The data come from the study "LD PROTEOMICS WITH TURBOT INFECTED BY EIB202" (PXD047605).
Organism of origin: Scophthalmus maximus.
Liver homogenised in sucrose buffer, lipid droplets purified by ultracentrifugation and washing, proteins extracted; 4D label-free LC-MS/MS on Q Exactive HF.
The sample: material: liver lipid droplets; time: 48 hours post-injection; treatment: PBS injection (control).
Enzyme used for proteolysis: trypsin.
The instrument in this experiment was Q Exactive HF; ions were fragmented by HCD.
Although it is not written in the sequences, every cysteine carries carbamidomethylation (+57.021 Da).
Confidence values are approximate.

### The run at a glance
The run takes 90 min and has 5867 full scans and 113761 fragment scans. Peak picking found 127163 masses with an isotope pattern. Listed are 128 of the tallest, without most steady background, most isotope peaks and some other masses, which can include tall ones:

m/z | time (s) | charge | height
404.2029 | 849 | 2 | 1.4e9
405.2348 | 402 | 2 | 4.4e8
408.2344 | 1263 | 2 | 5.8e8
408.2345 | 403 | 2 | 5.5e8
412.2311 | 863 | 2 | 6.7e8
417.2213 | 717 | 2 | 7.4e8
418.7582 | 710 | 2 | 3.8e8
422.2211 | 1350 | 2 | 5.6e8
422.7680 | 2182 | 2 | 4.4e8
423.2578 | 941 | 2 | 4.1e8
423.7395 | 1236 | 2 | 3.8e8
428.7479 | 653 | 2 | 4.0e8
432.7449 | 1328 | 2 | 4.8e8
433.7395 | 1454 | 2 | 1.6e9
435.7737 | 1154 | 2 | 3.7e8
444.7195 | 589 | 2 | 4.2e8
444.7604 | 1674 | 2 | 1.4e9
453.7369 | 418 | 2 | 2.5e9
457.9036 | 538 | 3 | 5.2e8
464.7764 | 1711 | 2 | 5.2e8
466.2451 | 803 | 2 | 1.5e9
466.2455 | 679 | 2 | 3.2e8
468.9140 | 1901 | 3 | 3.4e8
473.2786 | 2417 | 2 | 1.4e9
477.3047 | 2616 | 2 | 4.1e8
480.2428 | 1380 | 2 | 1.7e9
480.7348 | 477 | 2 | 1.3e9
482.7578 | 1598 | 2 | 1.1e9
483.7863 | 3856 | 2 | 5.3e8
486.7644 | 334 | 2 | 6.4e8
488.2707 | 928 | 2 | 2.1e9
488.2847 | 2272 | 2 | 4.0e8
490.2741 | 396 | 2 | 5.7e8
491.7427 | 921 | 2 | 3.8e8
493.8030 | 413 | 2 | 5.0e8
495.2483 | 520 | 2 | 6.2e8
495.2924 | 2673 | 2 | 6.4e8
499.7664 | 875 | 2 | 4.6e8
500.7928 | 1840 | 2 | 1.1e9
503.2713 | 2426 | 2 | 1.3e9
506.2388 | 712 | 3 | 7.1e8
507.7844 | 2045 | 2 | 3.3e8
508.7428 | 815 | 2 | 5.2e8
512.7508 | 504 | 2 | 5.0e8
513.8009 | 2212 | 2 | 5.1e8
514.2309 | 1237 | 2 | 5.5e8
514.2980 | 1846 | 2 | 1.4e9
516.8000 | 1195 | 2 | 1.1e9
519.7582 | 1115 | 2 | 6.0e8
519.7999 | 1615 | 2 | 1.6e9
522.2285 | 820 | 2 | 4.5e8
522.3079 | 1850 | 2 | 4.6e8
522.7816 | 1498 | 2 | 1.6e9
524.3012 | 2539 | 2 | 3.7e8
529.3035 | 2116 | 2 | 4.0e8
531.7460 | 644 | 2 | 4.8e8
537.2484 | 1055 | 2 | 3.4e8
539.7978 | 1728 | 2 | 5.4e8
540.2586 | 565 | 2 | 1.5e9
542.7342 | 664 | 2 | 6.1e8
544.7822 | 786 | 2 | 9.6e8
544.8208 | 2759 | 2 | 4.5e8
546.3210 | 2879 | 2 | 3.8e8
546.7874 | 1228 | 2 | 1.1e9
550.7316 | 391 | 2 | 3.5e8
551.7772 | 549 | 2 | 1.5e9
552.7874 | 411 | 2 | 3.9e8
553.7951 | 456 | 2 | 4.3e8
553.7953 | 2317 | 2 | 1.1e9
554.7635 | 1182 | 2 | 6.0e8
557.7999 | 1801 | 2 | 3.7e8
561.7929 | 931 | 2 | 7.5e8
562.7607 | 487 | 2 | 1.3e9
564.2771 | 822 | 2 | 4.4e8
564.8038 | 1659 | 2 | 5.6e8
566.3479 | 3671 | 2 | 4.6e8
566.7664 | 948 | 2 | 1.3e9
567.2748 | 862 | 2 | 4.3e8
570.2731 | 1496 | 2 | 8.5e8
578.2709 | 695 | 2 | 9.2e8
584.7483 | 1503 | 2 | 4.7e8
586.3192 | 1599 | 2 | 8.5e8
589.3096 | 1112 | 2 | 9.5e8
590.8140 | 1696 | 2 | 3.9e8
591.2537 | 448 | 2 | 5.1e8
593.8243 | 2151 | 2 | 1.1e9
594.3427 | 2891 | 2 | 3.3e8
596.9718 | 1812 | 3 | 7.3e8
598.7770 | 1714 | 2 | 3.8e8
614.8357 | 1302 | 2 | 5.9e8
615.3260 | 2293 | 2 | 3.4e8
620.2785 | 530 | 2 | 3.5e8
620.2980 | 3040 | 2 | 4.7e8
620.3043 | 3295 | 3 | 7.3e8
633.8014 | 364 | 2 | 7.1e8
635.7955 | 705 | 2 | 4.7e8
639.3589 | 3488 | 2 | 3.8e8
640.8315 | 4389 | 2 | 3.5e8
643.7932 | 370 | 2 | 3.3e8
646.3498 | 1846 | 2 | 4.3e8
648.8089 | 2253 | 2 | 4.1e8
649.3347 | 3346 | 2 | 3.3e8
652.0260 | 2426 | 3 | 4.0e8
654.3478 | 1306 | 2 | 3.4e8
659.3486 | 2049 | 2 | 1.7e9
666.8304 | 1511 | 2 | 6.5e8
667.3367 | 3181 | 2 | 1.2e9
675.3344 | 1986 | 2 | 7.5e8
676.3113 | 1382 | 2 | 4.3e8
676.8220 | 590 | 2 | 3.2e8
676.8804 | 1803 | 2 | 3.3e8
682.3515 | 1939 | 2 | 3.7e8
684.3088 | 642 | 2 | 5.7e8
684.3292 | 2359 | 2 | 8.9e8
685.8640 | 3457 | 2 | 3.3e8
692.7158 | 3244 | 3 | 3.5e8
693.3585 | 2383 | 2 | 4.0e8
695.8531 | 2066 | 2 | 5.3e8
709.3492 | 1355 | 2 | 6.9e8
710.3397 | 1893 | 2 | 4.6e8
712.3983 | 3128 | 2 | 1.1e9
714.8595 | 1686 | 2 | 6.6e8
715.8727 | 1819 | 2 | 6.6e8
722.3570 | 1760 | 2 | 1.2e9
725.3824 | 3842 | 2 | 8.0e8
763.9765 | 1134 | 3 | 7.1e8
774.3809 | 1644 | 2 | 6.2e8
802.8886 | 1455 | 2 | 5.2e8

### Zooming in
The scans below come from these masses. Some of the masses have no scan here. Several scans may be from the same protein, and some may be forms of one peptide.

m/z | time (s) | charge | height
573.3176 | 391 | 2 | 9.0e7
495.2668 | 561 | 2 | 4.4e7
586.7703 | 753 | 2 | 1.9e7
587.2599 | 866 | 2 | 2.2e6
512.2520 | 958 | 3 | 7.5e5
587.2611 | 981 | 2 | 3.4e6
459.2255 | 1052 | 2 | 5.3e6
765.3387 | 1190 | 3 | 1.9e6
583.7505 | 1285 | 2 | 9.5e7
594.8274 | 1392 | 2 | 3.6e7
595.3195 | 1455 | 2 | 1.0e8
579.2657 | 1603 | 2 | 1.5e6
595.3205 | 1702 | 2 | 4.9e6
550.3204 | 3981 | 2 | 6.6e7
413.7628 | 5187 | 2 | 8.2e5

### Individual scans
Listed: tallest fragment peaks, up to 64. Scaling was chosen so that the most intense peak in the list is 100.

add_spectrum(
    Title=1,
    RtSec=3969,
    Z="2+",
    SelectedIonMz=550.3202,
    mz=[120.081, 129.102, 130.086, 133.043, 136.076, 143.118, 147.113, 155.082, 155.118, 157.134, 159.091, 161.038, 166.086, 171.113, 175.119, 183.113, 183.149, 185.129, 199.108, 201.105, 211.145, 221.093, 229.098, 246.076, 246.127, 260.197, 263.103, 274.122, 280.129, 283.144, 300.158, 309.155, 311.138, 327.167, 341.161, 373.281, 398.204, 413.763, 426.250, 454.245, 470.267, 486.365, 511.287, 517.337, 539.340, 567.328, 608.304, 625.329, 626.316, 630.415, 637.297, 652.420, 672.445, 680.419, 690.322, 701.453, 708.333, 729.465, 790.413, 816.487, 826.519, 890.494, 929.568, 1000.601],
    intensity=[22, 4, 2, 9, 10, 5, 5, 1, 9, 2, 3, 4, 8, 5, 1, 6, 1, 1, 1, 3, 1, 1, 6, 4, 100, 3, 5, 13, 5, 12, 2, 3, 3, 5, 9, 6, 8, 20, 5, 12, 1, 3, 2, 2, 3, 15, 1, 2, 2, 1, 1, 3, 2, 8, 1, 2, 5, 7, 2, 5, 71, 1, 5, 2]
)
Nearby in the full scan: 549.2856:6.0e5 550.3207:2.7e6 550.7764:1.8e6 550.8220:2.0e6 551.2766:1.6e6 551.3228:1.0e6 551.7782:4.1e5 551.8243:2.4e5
Best hit: CLPGWILLK
Confidence: very strong, 99%
From: Putative CD209 antigen-like protein 2 (SMAX5B_000488, A0A2U9CLI8)
Peak annotations:
129.102 → y1-18
130.086 → y1-17
133.043 → a1
147.113 → y1
155.082 → int. PG
159.091 → Imm-W
183.149 → int. LP-28
211.145 → int. LP
246.127 → a2
260.197 → y2
274.122 → b2
341.161 → int. PGW
373.281 → y3
413.763 → y7^2+
454.245 → int. LPGW
486.365 → y4
567.328 → int. PGWIL
672.445 → y5
729.465 → y6
826.519 → y7

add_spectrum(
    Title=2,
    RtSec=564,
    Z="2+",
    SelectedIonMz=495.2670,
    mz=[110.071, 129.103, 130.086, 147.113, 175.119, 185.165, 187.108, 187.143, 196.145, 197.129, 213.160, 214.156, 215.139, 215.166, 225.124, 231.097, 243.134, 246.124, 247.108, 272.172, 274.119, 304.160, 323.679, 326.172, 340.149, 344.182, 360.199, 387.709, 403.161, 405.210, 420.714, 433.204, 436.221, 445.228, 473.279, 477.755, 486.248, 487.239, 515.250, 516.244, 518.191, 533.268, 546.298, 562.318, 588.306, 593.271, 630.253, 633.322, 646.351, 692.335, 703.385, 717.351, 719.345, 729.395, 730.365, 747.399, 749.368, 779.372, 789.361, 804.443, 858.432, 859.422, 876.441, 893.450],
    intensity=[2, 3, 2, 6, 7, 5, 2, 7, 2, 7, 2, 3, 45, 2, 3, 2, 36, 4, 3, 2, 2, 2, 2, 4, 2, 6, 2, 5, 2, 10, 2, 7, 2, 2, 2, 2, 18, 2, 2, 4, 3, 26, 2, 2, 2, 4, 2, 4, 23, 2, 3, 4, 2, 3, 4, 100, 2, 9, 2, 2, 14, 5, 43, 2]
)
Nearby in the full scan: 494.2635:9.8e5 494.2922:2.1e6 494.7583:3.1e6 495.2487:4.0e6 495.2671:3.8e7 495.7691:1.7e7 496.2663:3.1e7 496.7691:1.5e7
Best hit: IETLQTER
Confidence: very strong, 99%
From: Putative CD209 antigen-like protein 2 (SMAX5B_000488, A0A2U9CLI8)
Peak annotations:
175.119 → y1
215.139 → a2
225.124 → b2-18
231.097 → int. ET
243.134 → b2
304.160 → y2
323.679 → y5^2+
326.172 → b3-18
344.182 → b3
405.210 → y3
516.244 → y4-17
533.268 → y4
646.351 → y5
729.395 → y6-18
747.399 → y6
858.432 → y7-18
859.422 → y7-17
876.441 → y7

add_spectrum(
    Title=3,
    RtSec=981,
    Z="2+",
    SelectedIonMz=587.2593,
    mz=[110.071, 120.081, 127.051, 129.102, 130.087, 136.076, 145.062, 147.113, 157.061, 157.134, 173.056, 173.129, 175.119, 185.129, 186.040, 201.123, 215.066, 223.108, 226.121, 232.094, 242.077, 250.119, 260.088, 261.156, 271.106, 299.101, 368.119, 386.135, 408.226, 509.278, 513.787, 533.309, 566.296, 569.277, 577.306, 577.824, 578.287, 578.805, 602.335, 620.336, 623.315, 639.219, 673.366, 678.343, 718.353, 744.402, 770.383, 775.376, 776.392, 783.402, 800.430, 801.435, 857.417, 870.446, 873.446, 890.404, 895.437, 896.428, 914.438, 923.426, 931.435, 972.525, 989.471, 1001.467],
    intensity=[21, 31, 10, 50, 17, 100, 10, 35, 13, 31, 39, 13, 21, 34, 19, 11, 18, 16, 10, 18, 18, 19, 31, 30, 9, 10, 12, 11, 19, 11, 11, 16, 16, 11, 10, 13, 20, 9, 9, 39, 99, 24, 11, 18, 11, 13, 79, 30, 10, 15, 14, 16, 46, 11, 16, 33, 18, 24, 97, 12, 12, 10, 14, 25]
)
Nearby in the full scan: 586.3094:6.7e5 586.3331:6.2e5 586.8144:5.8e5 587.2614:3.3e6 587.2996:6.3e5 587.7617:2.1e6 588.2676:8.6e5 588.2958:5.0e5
Best hit: GN[Deamidated]SGSFGGTFNK
Confidence: strong, 95%
From: Putative CD209 antigen-like protein 2 (SMAX5B_000488, A0A2U9CLI8)
Peak annotations:
120.081 → Imm-F
129.102 → y1-18
130.087 → y1-17
145.062 → a2
147.113 → y1
173.056 → b2
232.094 → a3
242.077 → b3-18
260.088 → b3
261.156 → y2
299.101 → b4-18
386.135 → b5-18
408.226 → y3
509.278 → y4
566.296 → y5
623.315 → y6
770.383 → y7
857.417 → y8
896.428 → y9-18
914.438 → y9
1001.467 → y10

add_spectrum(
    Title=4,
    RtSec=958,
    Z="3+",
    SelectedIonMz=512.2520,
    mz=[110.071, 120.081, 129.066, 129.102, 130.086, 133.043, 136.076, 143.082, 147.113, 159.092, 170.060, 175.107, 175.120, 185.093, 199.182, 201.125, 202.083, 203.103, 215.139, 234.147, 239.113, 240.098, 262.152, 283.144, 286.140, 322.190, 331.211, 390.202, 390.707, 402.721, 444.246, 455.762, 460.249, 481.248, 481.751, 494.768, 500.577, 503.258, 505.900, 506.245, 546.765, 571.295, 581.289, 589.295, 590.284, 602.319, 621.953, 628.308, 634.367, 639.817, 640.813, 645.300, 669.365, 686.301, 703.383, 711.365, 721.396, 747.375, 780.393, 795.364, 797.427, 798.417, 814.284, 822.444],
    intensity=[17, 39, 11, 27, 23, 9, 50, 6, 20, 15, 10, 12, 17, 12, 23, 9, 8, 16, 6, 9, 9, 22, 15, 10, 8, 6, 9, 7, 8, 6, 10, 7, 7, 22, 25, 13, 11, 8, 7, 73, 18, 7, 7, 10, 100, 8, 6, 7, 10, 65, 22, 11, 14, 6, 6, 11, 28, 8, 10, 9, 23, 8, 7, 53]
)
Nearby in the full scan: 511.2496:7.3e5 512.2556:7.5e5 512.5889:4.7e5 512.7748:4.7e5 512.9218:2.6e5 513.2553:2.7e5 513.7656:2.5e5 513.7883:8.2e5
Best hit: QQVSMSMVRPESR
Confidence: strong, 95%
From: Putative CD209 antigen-like protein 2 (SMAX5B_000488, A0A2U9CLI8)
Peak annotations:
175.120 → y1
239.113 → b2-18
240.098 → b2-17
262.152 → y2
481.248 → y8^2+
481.751 → y8^2+ M+1
506.245 → prec-18^3+
546.765 → y9^2+
581.289 → y10-18^2+
590.284 → y10^2+
628.308 → b11-18^2+
639.817 → y11^2+

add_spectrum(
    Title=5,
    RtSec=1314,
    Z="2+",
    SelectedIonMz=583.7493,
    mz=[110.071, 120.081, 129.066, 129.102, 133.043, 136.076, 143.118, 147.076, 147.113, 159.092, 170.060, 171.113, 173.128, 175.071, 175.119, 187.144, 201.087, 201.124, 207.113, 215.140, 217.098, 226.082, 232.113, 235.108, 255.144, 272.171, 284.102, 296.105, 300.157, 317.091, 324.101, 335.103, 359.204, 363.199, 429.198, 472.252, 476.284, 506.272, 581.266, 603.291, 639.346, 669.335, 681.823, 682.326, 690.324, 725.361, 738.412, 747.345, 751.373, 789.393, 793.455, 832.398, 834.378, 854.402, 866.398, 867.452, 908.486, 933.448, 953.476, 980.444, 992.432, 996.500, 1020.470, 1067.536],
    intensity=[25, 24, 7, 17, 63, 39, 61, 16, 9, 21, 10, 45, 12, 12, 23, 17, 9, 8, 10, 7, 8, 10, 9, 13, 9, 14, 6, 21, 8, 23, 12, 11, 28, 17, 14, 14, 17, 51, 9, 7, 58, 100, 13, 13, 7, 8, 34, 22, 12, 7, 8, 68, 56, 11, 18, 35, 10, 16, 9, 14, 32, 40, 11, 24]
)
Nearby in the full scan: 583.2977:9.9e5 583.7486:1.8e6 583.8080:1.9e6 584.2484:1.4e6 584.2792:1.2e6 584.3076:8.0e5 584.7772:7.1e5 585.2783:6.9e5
Best hit: SSCYYFSPR
Confidence: very strong, 99%
From: Putative CD209 antigen-like protein 2 (SMAX5B_000488, A0A2U9CLI8)
Peak annotations:
120.081 → Imm-F
133.043 → Imm-C(cam)
136.076 → Imm-Y
147.076 → a2
175.071 → b2
175.119 → y1
255.144 → y2-17
272.171 → y2
317.091 → b3-18
335.103 → b3
359.204 → y3
506.272 → y4
669.335 → y5
832.398 → y6
992.432 → y7
Probably co-isolated: VAEEVYLSTR (2+), giving b2 171.113, b3 300.157, y3 363.199, b4 429.198, y4 476.284, y5 639.346, y6 738.412, y7 867.452, y8 996.500, y9 1067.536

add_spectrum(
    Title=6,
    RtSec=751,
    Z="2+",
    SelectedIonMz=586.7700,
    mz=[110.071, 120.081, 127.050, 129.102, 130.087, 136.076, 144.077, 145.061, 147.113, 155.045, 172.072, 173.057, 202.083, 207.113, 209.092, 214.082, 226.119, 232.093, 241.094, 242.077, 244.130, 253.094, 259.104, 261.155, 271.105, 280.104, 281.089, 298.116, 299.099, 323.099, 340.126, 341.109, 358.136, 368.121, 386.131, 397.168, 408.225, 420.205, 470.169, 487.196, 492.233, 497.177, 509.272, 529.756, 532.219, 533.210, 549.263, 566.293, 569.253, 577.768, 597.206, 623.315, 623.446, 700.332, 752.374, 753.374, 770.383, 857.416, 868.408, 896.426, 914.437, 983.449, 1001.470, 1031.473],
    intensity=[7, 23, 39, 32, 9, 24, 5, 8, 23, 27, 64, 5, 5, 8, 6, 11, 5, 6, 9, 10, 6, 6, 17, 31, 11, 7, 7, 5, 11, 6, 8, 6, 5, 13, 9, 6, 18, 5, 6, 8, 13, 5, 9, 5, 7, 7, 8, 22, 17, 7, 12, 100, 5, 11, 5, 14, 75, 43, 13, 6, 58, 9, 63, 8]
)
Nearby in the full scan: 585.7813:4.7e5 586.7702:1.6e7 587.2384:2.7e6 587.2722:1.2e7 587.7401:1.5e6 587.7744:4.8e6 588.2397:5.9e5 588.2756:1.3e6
Relative to scan 3, this peptide measures about 0.98 Da lighter. The peaks in common include that scan's y3, y4, y5, y6, y7, y8, y9 and y10. Shifted by that mass: scan 3's b2 to 172.072, b3 to 259.104.
Best hit: GNSGSFGGTFNK
Confidence: very strong, 99%
From: Putative CD209 antigen-like protein 2 (SMAX5B_000488, A0A2U9CLI8)
Peak annotations:
120.081 → Imm-F
127.050 → int. SG-18
129.102 → y1-18
130.087 → y1-17
144.077 → a2
145.061 → int. SG
147.113 → y1
155.045 → b2-17
172.072 → b2
202.083 → int. NS
214.082 → int. SGS-18
232.093 → int. SGS
241.094 → b3-18
242.077 → b3-17
244.130 → y2-17
259.104 → b3
261.155 → y2
298.116 → b4-18
299.099 → b4-17
386.131 → b5-17
408.225 → y3
420.205 → y8-18^2+
492.233 → y10-18^2+
509.272 → y4
532.219 → b6-18
549.263 → y5-17
566.293 → y5
577.768 → prec-18^2+
623.315 → y6
752.374 → y7-18
770.383 → y7
857.416 → y8
896.426 → y9-18
914.437 → y9
983.449 → y10-18
1001.470 → y10

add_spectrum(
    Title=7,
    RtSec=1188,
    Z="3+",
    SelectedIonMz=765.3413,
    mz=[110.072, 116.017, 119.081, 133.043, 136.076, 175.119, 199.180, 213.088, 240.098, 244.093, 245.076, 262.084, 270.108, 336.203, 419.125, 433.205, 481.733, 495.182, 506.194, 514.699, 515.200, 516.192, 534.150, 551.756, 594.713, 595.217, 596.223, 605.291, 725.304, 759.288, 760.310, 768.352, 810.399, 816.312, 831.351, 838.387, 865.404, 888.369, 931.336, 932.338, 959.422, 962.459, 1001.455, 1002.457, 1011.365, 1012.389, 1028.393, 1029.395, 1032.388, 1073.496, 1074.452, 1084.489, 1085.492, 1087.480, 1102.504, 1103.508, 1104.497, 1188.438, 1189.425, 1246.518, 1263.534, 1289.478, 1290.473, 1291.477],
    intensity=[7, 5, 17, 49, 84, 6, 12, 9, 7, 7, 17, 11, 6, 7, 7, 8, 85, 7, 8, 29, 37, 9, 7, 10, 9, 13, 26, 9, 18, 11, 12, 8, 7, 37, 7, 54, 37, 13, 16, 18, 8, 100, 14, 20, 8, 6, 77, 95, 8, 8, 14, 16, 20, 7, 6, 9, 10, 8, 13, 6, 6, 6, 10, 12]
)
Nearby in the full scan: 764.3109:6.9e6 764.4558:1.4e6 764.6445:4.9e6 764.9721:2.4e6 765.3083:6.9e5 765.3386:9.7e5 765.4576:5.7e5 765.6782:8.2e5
Best hit: LICEEDAGADEQPPYSNQEK isolated at M+1
Confidence: strong, 90%
From: Putative CD209 antigen-like protein 2 (SMAX5B_000488, A0A2U9CLI8)
Peak annotations:
133.043 → Imm-C(cam)
136.076 → Imm-Y
199.180 → a2
244.093 → int. DAG
419.125 → int. CEE
433.205 → y7^2+
481.733 → y8^2+
534.150 → int. CEED
605.291 → y5
760.310 → b6
768.352 → y6
831.351 → b7
865.404 → y7
888.369 → b8
959.422 → b9
962.459 → y8
1073.496 → y9-17
1074.452 → b10

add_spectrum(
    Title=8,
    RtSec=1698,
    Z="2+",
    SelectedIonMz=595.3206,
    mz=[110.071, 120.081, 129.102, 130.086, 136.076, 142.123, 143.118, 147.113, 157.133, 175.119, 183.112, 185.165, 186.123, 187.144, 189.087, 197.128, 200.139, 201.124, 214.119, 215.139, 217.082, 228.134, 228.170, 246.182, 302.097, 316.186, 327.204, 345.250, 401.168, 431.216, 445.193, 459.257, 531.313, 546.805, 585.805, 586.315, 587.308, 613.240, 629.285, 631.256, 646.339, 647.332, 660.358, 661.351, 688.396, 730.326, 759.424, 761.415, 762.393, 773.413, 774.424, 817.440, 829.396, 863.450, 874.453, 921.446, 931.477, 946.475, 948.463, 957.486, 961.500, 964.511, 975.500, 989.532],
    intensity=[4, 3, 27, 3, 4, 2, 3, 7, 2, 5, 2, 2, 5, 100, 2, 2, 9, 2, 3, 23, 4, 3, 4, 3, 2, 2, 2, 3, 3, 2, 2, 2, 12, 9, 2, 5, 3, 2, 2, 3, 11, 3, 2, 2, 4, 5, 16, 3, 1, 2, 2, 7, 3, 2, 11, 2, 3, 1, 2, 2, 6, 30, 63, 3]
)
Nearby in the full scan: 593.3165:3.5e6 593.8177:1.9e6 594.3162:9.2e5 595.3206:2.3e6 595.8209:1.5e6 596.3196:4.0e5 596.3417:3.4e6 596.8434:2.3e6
Best hit: TITDIN[Deamidated]GEVVK
Confidence: very strong, 99%
From: Putative CD209 antigen-like protein 2 (SMAX5B_000488, A0A2U9CLI8)
Peak annotations:
129.102 → y1-18
130.086 → y1-17
147.113 → y1
187.144 → a2
189.087 → int. TD-28
197.128 → b2-18
215.139 → b2
217.082 → int. TD
228.170 → y2-18
246.182 → y2
302.097 → int. N[Deamidated]GE
316.186 → b3
345.250 → y3
401.168 → int. DIN[Deamidated]G
431.216 → b4
445.193 → int. TDIN[Deamidated]
531.313 → y5
586.315 → prec-18^2+
646.339 → y6
759.424 → y7
874.453 → y8
957.486 → y9-18
975.500 → y9

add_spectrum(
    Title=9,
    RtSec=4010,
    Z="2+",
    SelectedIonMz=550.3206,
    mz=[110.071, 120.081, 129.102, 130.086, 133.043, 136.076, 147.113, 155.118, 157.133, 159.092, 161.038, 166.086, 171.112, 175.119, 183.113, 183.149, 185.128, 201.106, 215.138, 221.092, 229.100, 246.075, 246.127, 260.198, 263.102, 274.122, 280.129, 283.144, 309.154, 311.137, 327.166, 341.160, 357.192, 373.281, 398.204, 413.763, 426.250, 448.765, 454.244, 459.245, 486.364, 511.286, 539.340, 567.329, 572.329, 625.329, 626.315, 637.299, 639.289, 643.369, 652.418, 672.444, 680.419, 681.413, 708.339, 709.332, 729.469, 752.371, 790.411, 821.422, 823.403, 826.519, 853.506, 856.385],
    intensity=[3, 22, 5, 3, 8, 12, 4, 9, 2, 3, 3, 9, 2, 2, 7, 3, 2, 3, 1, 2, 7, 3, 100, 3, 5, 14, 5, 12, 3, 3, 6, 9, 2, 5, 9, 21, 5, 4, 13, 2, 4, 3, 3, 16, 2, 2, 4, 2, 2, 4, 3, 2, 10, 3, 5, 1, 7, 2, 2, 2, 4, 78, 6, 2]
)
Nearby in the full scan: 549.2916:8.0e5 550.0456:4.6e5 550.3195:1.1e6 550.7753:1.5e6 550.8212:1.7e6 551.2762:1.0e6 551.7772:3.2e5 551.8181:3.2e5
Same precursor as scan 1. Shared peaks include that scan's y1, y2, y3, y4, y5, y6, y7 and y7^2+.
Best hit: CLPGWILLK
Confidence: very strong, 99%
From: Putative CD209 antigen-like protein 2 (SMAX5B_000488, A0A2U9CLI8)
Peak annotations:
129.102 → y1-18
130.086 → y1-17
133.043 → a1
147.113 → y1
159.092 → Imm-W
246.127 → a2
260.198 → y2
274.122 → b2
341.160 → int. PGW
357.192 → int. GWI
373.281 → y3
413.763 → y7^2+
454.244 → int. LPGW
486.364 → y4
567.329 → int. PGWIL
672.444 → y5
729.469 → y6
826.519 → y7
Probably co-isolated: ESGVFHLALSGGSTPLALFHR (4+), giving y1 175.119, y3 459.245, y4 572.329, y5 643.369, y7 853.506

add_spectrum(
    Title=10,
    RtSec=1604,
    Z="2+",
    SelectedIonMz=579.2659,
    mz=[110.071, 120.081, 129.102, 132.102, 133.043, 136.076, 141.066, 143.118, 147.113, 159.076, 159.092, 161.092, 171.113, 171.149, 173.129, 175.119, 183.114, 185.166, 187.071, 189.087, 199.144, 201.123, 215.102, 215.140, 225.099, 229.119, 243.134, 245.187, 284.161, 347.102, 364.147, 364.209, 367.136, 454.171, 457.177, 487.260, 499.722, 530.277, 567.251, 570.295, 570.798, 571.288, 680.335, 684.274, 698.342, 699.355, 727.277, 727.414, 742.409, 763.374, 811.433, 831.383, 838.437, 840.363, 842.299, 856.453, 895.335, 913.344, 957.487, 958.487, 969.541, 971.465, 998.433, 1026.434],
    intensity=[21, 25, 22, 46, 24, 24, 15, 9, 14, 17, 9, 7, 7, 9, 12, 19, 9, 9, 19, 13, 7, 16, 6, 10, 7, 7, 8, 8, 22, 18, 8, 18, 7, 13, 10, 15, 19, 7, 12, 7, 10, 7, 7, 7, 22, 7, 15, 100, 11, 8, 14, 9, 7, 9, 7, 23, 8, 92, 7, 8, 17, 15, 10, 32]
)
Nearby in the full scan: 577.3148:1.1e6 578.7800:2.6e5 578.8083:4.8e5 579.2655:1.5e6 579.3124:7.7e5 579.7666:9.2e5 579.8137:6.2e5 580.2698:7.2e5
Best hit: ADCISHGGDLL
Confidence: very strong, 99%
From: Putative CD209 antigen-like protein 2 (SMAX5B_000488, A0A2U9CLI8)
Peak annotations:
110.071 → Imm-H
132.102 → y1
133.043 → Imm-C(cam)
159.076 → a2
187.071 → b2
245.187 → y2
347.102 → b3
367.136 → int. HGGD
457.177 → b9^2+
680.335 → y7-18
684.274 → b6
698.342 → y7
811.433 → y8
895.335 → b9-18
913.344 → b9
971.465 → y9
998.433 → a10
1026.434 → b10

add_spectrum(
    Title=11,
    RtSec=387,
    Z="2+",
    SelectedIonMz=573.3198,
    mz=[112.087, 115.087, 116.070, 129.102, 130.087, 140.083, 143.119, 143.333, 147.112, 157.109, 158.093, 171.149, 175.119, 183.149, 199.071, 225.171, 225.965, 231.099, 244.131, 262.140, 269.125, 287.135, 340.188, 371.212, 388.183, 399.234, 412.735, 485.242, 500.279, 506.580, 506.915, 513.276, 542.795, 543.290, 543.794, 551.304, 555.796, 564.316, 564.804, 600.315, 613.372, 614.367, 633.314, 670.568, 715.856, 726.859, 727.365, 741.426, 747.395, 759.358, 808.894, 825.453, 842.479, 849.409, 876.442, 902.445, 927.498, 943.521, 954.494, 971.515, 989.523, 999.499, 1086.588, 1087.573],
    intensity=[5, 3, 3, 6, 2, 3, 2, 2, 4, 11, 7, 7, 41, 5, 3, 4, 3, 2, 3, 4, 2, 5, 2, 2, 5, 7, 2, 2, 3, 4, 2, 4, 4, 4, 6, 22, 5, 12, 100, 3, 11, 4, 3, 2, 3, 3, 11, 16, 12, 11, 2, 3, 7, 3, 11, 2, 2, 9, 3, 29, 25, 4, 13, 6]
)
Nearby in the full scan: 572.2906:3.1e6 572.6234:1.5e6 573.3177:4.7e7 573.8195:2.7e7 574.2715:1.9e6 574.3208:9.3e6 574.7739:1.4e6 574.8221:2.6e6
Against scan 2, the neutral mass is about 156.11 Da heavier. Shared peaks include that scan's y1, y6 and y7. Shifted by that mass: that scan's b2 to 399.234 (b3 here), b3 to 500.279 (b4 here).
Best hit: RIETLQTER
Confidence: very strong, 99%
From: Putative CD209 antigen-like protein 2 (SMAX5B_000488, A0A2U9CLI8)
Peak annotations:
112.087 → Imm-R-17
157.109 → y1-18
158.093 → y1-17
175.119 → y1
231.099 → int. ET
287.135 → y2-17
371.212 → b6^2+
388.183 → y3-17
399.234 → b3
412.735 → b7-18^2+
500.279 → b4
564.316 → prec-18^2+
564.804 → prec-17^2+
613.372 → b5
741.426 → b6
747.395 → y6
825.453 → b7-17
842.479 → b7
876.442 → y7
943.521 → a8
954.494 → b8-17
971.515 → b8
989.523 → y8

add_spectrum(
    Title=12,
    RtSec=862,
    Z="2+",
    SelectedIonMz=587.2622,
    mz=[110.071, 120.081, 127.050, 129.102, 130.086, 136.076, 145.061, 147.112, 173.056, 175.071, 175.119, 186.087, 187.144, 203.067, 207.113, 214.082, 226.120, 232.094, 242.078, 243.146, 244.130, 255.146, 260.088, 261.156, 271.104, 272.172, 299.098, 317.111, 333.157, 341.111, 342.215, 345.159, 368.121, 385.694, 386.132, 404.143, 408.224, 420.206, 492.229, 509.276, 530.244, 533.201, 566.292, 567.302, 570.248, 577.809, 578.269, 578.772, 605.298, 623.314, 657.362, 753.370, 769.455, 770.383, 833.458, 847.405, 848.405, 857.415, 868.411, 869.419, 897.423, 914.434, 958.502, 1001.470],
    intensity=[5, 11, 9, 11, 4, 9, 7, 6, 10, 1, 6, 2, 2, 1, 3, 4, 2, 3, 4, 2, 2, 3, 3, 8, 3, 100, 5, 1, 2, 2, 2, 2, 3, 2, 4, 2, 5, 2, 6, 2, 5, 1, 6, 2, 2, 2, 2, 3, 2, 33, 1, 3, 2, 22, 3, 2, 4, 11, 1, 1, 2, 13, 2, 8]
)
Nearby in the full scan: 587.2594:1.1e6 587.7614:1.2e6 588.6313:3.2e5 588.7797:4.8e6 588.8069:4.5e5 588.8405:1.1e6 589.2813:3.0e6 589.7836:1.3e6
Same precursor as scan 3, but 2 min earlier. Shared peaks include that scan's y3, y4, y5, y6, y7, y8, y9 and y10.
Best hit: GN[Deamidated]SGSFGGTFNK
Confidence: very strong, 98%
From: Putative CD209 antigen-like protein 2 (SMAX5B_000488, A0A2U9CLI8)
Peak annotations:
120.081 → Imm-F
129.102 → y1-18
130.086 → y1-17
145.061 → a2
147.112 → y1
173.056 → b2
175.071 → int. N[Deamidated]S-28
203.067 → int. N[Deamidated]S
232.094 → a3
242.078 → b3-18
243.146 → y2-18
244.130 → y2-17
260.088 → b3
261.156 → y2
299.098 → b4-18
317.111 → b4
385.694 → y7^2+
386.132 → b5-18
404.143 → b5
408.224 → y3
420.206 → y8-18^2+
492.229 → y10-18^2+
509.276 → y4
533.201 → b6-18
566.292 → y5
605.298 → y6-18
623.314 → y6
770.383 → y7
857.415 → y8
897.423 → y9-17
914.434 → y9
1001.470 → y10

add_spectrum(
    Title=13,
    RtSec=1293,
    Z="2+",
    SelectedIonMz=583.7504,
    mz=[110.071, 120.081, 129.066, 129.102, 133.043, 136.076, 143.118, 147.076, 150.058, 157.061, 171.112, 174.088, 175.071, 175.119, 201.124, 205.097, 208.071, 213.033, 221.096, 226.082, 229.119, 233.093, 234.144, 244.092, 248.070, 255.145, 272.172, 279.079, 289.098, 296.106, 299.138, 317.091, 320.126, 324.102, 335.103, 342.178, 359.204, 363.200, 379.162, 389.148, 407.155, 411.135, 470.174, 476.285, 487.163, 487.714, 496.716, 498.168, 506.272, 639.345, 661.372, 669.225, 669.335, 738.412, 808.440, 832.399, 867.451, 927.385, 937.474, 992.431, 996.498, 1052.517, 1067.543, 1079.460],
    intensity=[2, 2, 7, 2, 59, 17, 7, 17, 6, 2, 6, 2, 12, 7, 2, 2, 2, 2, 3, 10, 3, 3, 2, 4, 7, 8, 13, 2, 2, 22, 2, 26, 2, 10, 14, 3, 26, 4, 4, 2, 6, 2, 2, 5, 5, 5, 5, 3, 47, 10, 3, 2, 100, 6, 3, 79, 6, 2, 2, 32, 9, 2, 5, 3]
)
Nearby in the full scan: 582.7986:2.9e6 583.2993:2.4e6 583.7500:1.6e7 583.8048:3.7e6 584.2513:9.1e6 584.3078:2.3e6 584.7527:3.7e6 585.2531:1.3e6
The same precursor as scan 5 and at about the same time. Shared peaks include scan 5's b3, y1, y2, y3, y4, y5, y6 and y7.
Best hit: SSCYYFSPR
Confidence: very strong, 99%
From: Putative CD209 antigen-like protein 2 (SMAX5B_000488, A0A2U9CLI8)
Peak annotations:
120.081 → Imm-F
133.043 → Imm-C(cam)
136.076 → Imm-Y
147.076 → a2
157.061 → b2-18
175.071 → b2
175.119 → y1
248.070 → int. SC
255.145 → y2-17
272.172 → y2
296.106 → int. CY-28
317.091 → b3-18
324.102 → int. CY
335.103 → b3
342.178 → y3-17
359.204 → y3
411.135 → int. SCY
470.174 → a4
487.163 → int. CYY
487.714 → y7-18^2+
496.716 → y7^2+
498.168 → b4
506.272 → y4
669.335 → y5
832.399 → y6
992.431 → y7
1079.460 → y8
Probably co-isolated: VAEEVYLSTR (2+), giving b2 171.112, y3 363.200, y4 476.285, y5 639.345, y6 738.412, y7 867.451, y8 996.498, y9 1067.543

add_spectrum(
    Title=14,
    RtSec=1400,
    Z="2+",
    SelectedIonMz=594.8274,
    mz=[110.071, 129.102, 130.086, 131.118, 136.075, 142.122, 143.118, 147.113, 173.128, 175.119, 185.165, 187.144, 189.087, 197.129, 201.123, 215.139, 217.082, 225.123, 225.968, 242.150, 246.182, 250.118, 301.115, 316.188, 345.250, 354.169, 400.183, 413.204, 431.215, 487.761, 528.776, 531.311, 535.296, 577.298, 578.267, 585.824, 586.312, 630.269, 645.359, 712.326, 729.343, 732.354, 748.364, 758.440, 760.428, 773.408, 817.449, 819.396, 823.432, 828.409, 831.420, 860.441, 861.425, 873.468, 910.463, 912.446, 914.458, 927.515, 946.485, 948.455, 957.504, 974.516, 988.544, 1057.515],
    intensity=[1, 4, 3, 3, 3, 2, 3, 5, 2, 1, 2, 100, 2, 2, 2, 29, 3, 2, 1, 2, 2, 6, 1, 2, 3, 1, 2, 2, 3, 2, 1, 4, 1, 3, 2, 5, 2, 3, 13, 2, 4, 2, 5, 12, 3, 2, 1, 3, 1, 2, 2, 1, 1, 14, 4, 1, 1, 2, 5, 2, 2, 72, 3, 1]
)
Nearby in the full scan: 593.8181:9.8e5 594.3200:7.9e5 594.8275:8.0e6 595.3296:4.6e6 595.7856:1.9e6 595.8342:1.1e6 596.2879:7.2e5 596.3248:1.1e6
Compared with scan 8, the neutral mass is about 0.99 Da lighter. Shared peaks include that scan's b2, b3, b4, y1, y2, y3 and y5. Moved by the same mass: scan 8's y6 to 645.359, y7 to 758.440, y8 to 873.468, y9 to 974.516.
Best hit: TITDINGEVVK
Confidence: very strong, 99%
From: Putative CD209 antigen-like protein 2 (SMAX5B_000488, A0A2U9CLI8)
Peak annotations:
129.102 → y1-18
130.086 → y1-17
147.113 → y1
187.144 → a2
189.087 → int. TD-28
197.129 → b2-18
215.139 → b2
217.082 → int. TD
246.182 → y2
301.115 → int. NGE
316.188 → b3
345.250 → y3
400.183 → int. DING
413.204 → b4-18
431.215 → b4
487.761 → y9^2+
531.311 → y5
535.296 → y10-18^2+
585.824 → prec-18^2+
586.312 → prec-17^2+
645.359 → y6
758.440 → y7
873.468 → y8
974.516 → y9

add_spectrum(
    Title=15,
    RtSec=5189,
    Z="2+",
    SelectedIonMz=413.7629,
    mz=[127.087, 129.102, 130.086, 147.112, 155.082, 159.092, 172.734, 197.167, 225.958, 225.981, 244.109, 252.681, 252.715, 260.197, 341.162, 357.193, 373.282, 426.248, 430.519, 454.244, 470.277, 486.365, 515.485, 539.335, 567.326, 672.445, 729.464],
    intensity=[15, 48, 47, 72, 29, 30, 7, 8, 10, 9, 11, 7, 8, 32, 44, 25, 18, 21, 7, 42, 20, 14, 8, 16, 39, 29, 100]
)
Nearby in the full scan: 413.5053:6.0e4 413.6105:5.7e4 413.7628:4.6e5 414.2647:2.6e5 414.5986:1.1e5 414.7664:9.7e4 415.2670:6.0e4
Against scan 1, the neutral mass is about 273.11 Da lighter. Shared peaks include that scan's y1, y2, y3, y4, y5 and y6.
Best hit: PGWILLK
Confidence: very strong, 99%
From: Putative CD209 antigen-like protein 2 (SMAX5B_000488, A0A2U9CLI8)
Peak annotations:
127.087 → a2
129.102 → y1-18
130.086 → y1-17
147.112 → y1
155.082 → b2
159.092 → Imm-W
244.109 → int. GW
260.197 → y2
341.162 → b3
357.193 → int. GWI
373.282 → y3
426.248 → a4
454.244 → b4
470.277 → int. GWIL
486.365 → y4
539.335 → a5
567.326 → b5
672.445 → y5
729.464 → y6

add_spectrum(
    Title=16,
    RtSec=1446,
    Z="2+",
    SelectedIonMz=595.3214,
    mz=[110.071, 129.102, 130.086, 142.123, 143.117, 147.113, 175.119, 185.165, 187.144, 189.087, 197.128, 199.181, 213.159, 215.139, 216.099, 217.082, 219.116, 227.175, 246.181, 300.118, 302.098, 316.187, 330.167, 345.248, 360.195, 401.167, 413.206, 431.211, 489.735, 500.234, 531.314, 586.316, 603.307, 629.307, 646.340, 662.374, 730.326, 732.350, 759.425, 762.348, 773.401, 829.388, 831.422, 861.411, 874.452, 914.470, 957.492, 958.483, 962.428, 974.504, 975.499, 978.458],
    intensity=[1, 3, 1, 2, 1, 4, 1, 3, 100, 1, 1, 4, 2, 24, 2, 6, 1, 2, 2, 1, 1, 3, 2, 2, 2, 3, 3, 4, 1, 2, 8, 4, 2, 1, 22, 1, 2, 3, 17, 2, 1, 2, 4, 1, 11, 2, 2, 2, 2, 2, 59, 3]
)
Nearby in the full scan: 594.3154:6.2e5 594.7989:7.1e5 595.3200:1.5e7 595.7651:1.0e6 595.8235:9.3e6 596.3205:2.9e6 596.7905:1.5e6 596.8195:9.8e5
Same precursor as scan 8, but 4 min earlier. Recurring here: scan 8's y1, y2, y3, y5, y6, y7, y8 and y9.
Best hit: TITDIN[Deamidated]GEVVK
Confidence: very strong, 99%
From: Putative CD209 antigen-like protein 2 (SMAX5B_000488, A0A2U9CLI8)
Peak annotations:
129.102 → y1-18
130.086 → y1-17
147.113 → y1
187.144 → a2
189.087 → int. TD-28
197.128 → b2-18
215.139 → b2
217.082 → int. TD
246.181 → y2
302.098 → int. N[Deamidated]GE
316.187 → b3
330.167 → int. ITD
345.248 → y3
401.167 → int. DIN[Deamidated]G
413.206 → b4-18
431.211 → b4
531.314 → y5
586.316 → prec-18^2+
646.340 → y6
759.425 → y7
874.452 → y8
957.492 → y9-18
975.499 → y9

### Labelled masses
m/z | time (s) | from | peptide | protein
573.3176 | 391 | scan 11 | RIETLQTER | Putative CD209 antigen-like protein 2 (A0A2U9CLI8)
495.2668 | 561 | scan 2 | IETLQTER | Putative CD209 antigen-like protein 2 (A0A2U9CLI8)
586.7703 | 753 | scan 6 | GNSGSFGGTFNK | Putative CD209 antigen-like protein 2 (A0A2U9CLI8)
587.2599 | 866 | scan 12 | GN[Deamidated]SGSFGGTFNK | Putative CD209 antigen-like protein 2 (A0A2U9CLI8)
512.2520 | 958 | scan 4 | QQVSMSMVRPESR | Putative CD209 antigen-like protein 2 (A0A2U9CLI8)
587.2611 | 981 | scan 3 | GN[Deamidated]SGSFGGTFNK | Putative CD209 antigen-like protein 2 (A0A2U9CLI8)
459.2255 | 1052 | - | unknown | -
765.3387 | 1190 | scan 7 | LICEEDAGADEQPPYSNQEK isolated at M+1 | Putative CD209 antigen-like protein 2 (A0A2U9CLI8)
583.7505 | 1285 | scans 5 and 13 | SSCYYFSPR | Putative CD209 antigen-like protein 2 (A0A2U9CLI8)
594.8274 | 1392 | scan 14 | TITDINGEVVK | Putative CD209 antigen-like protein 2 (A0A2U9CLI8)
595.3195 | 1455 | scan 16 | TITDIN[Deamidated]GEVVK | Putative CD209 antigen-like protein 2 (A0A2U9CLI8)
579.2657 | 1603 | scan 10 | ADCISHGGDLL | Putative CD209 antigen-like protein 2 (A0A2U9CLI8)
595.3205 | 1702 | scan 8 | TITDIN[Deamidated]GEVVK | Putative CD209 antigen-like protein 2 (A0A2U9CLI8)
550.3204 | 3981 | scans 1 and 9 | CLPGWILLK | Putative CD209 antigen-like protein 2 (A0A2U9CLI8)
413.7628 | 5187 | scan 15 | PGWILLK | Putative CD209 antigen-like protein 2 (A0A2U9CLI8)

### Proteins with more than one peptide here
- Scans 1, 2, 3, 4, 5, 6, 7, 8, 9, 10, 11, 12, 13, 14, 15 and 16: 10 peptides of Putative CD209 antigen-like protein 2 (SMAX5B_000488, A0A2U9CLI8). These scans cover residues 114-122, 139-156, 169-179, 211-255 and 293-303 of its 517 residues.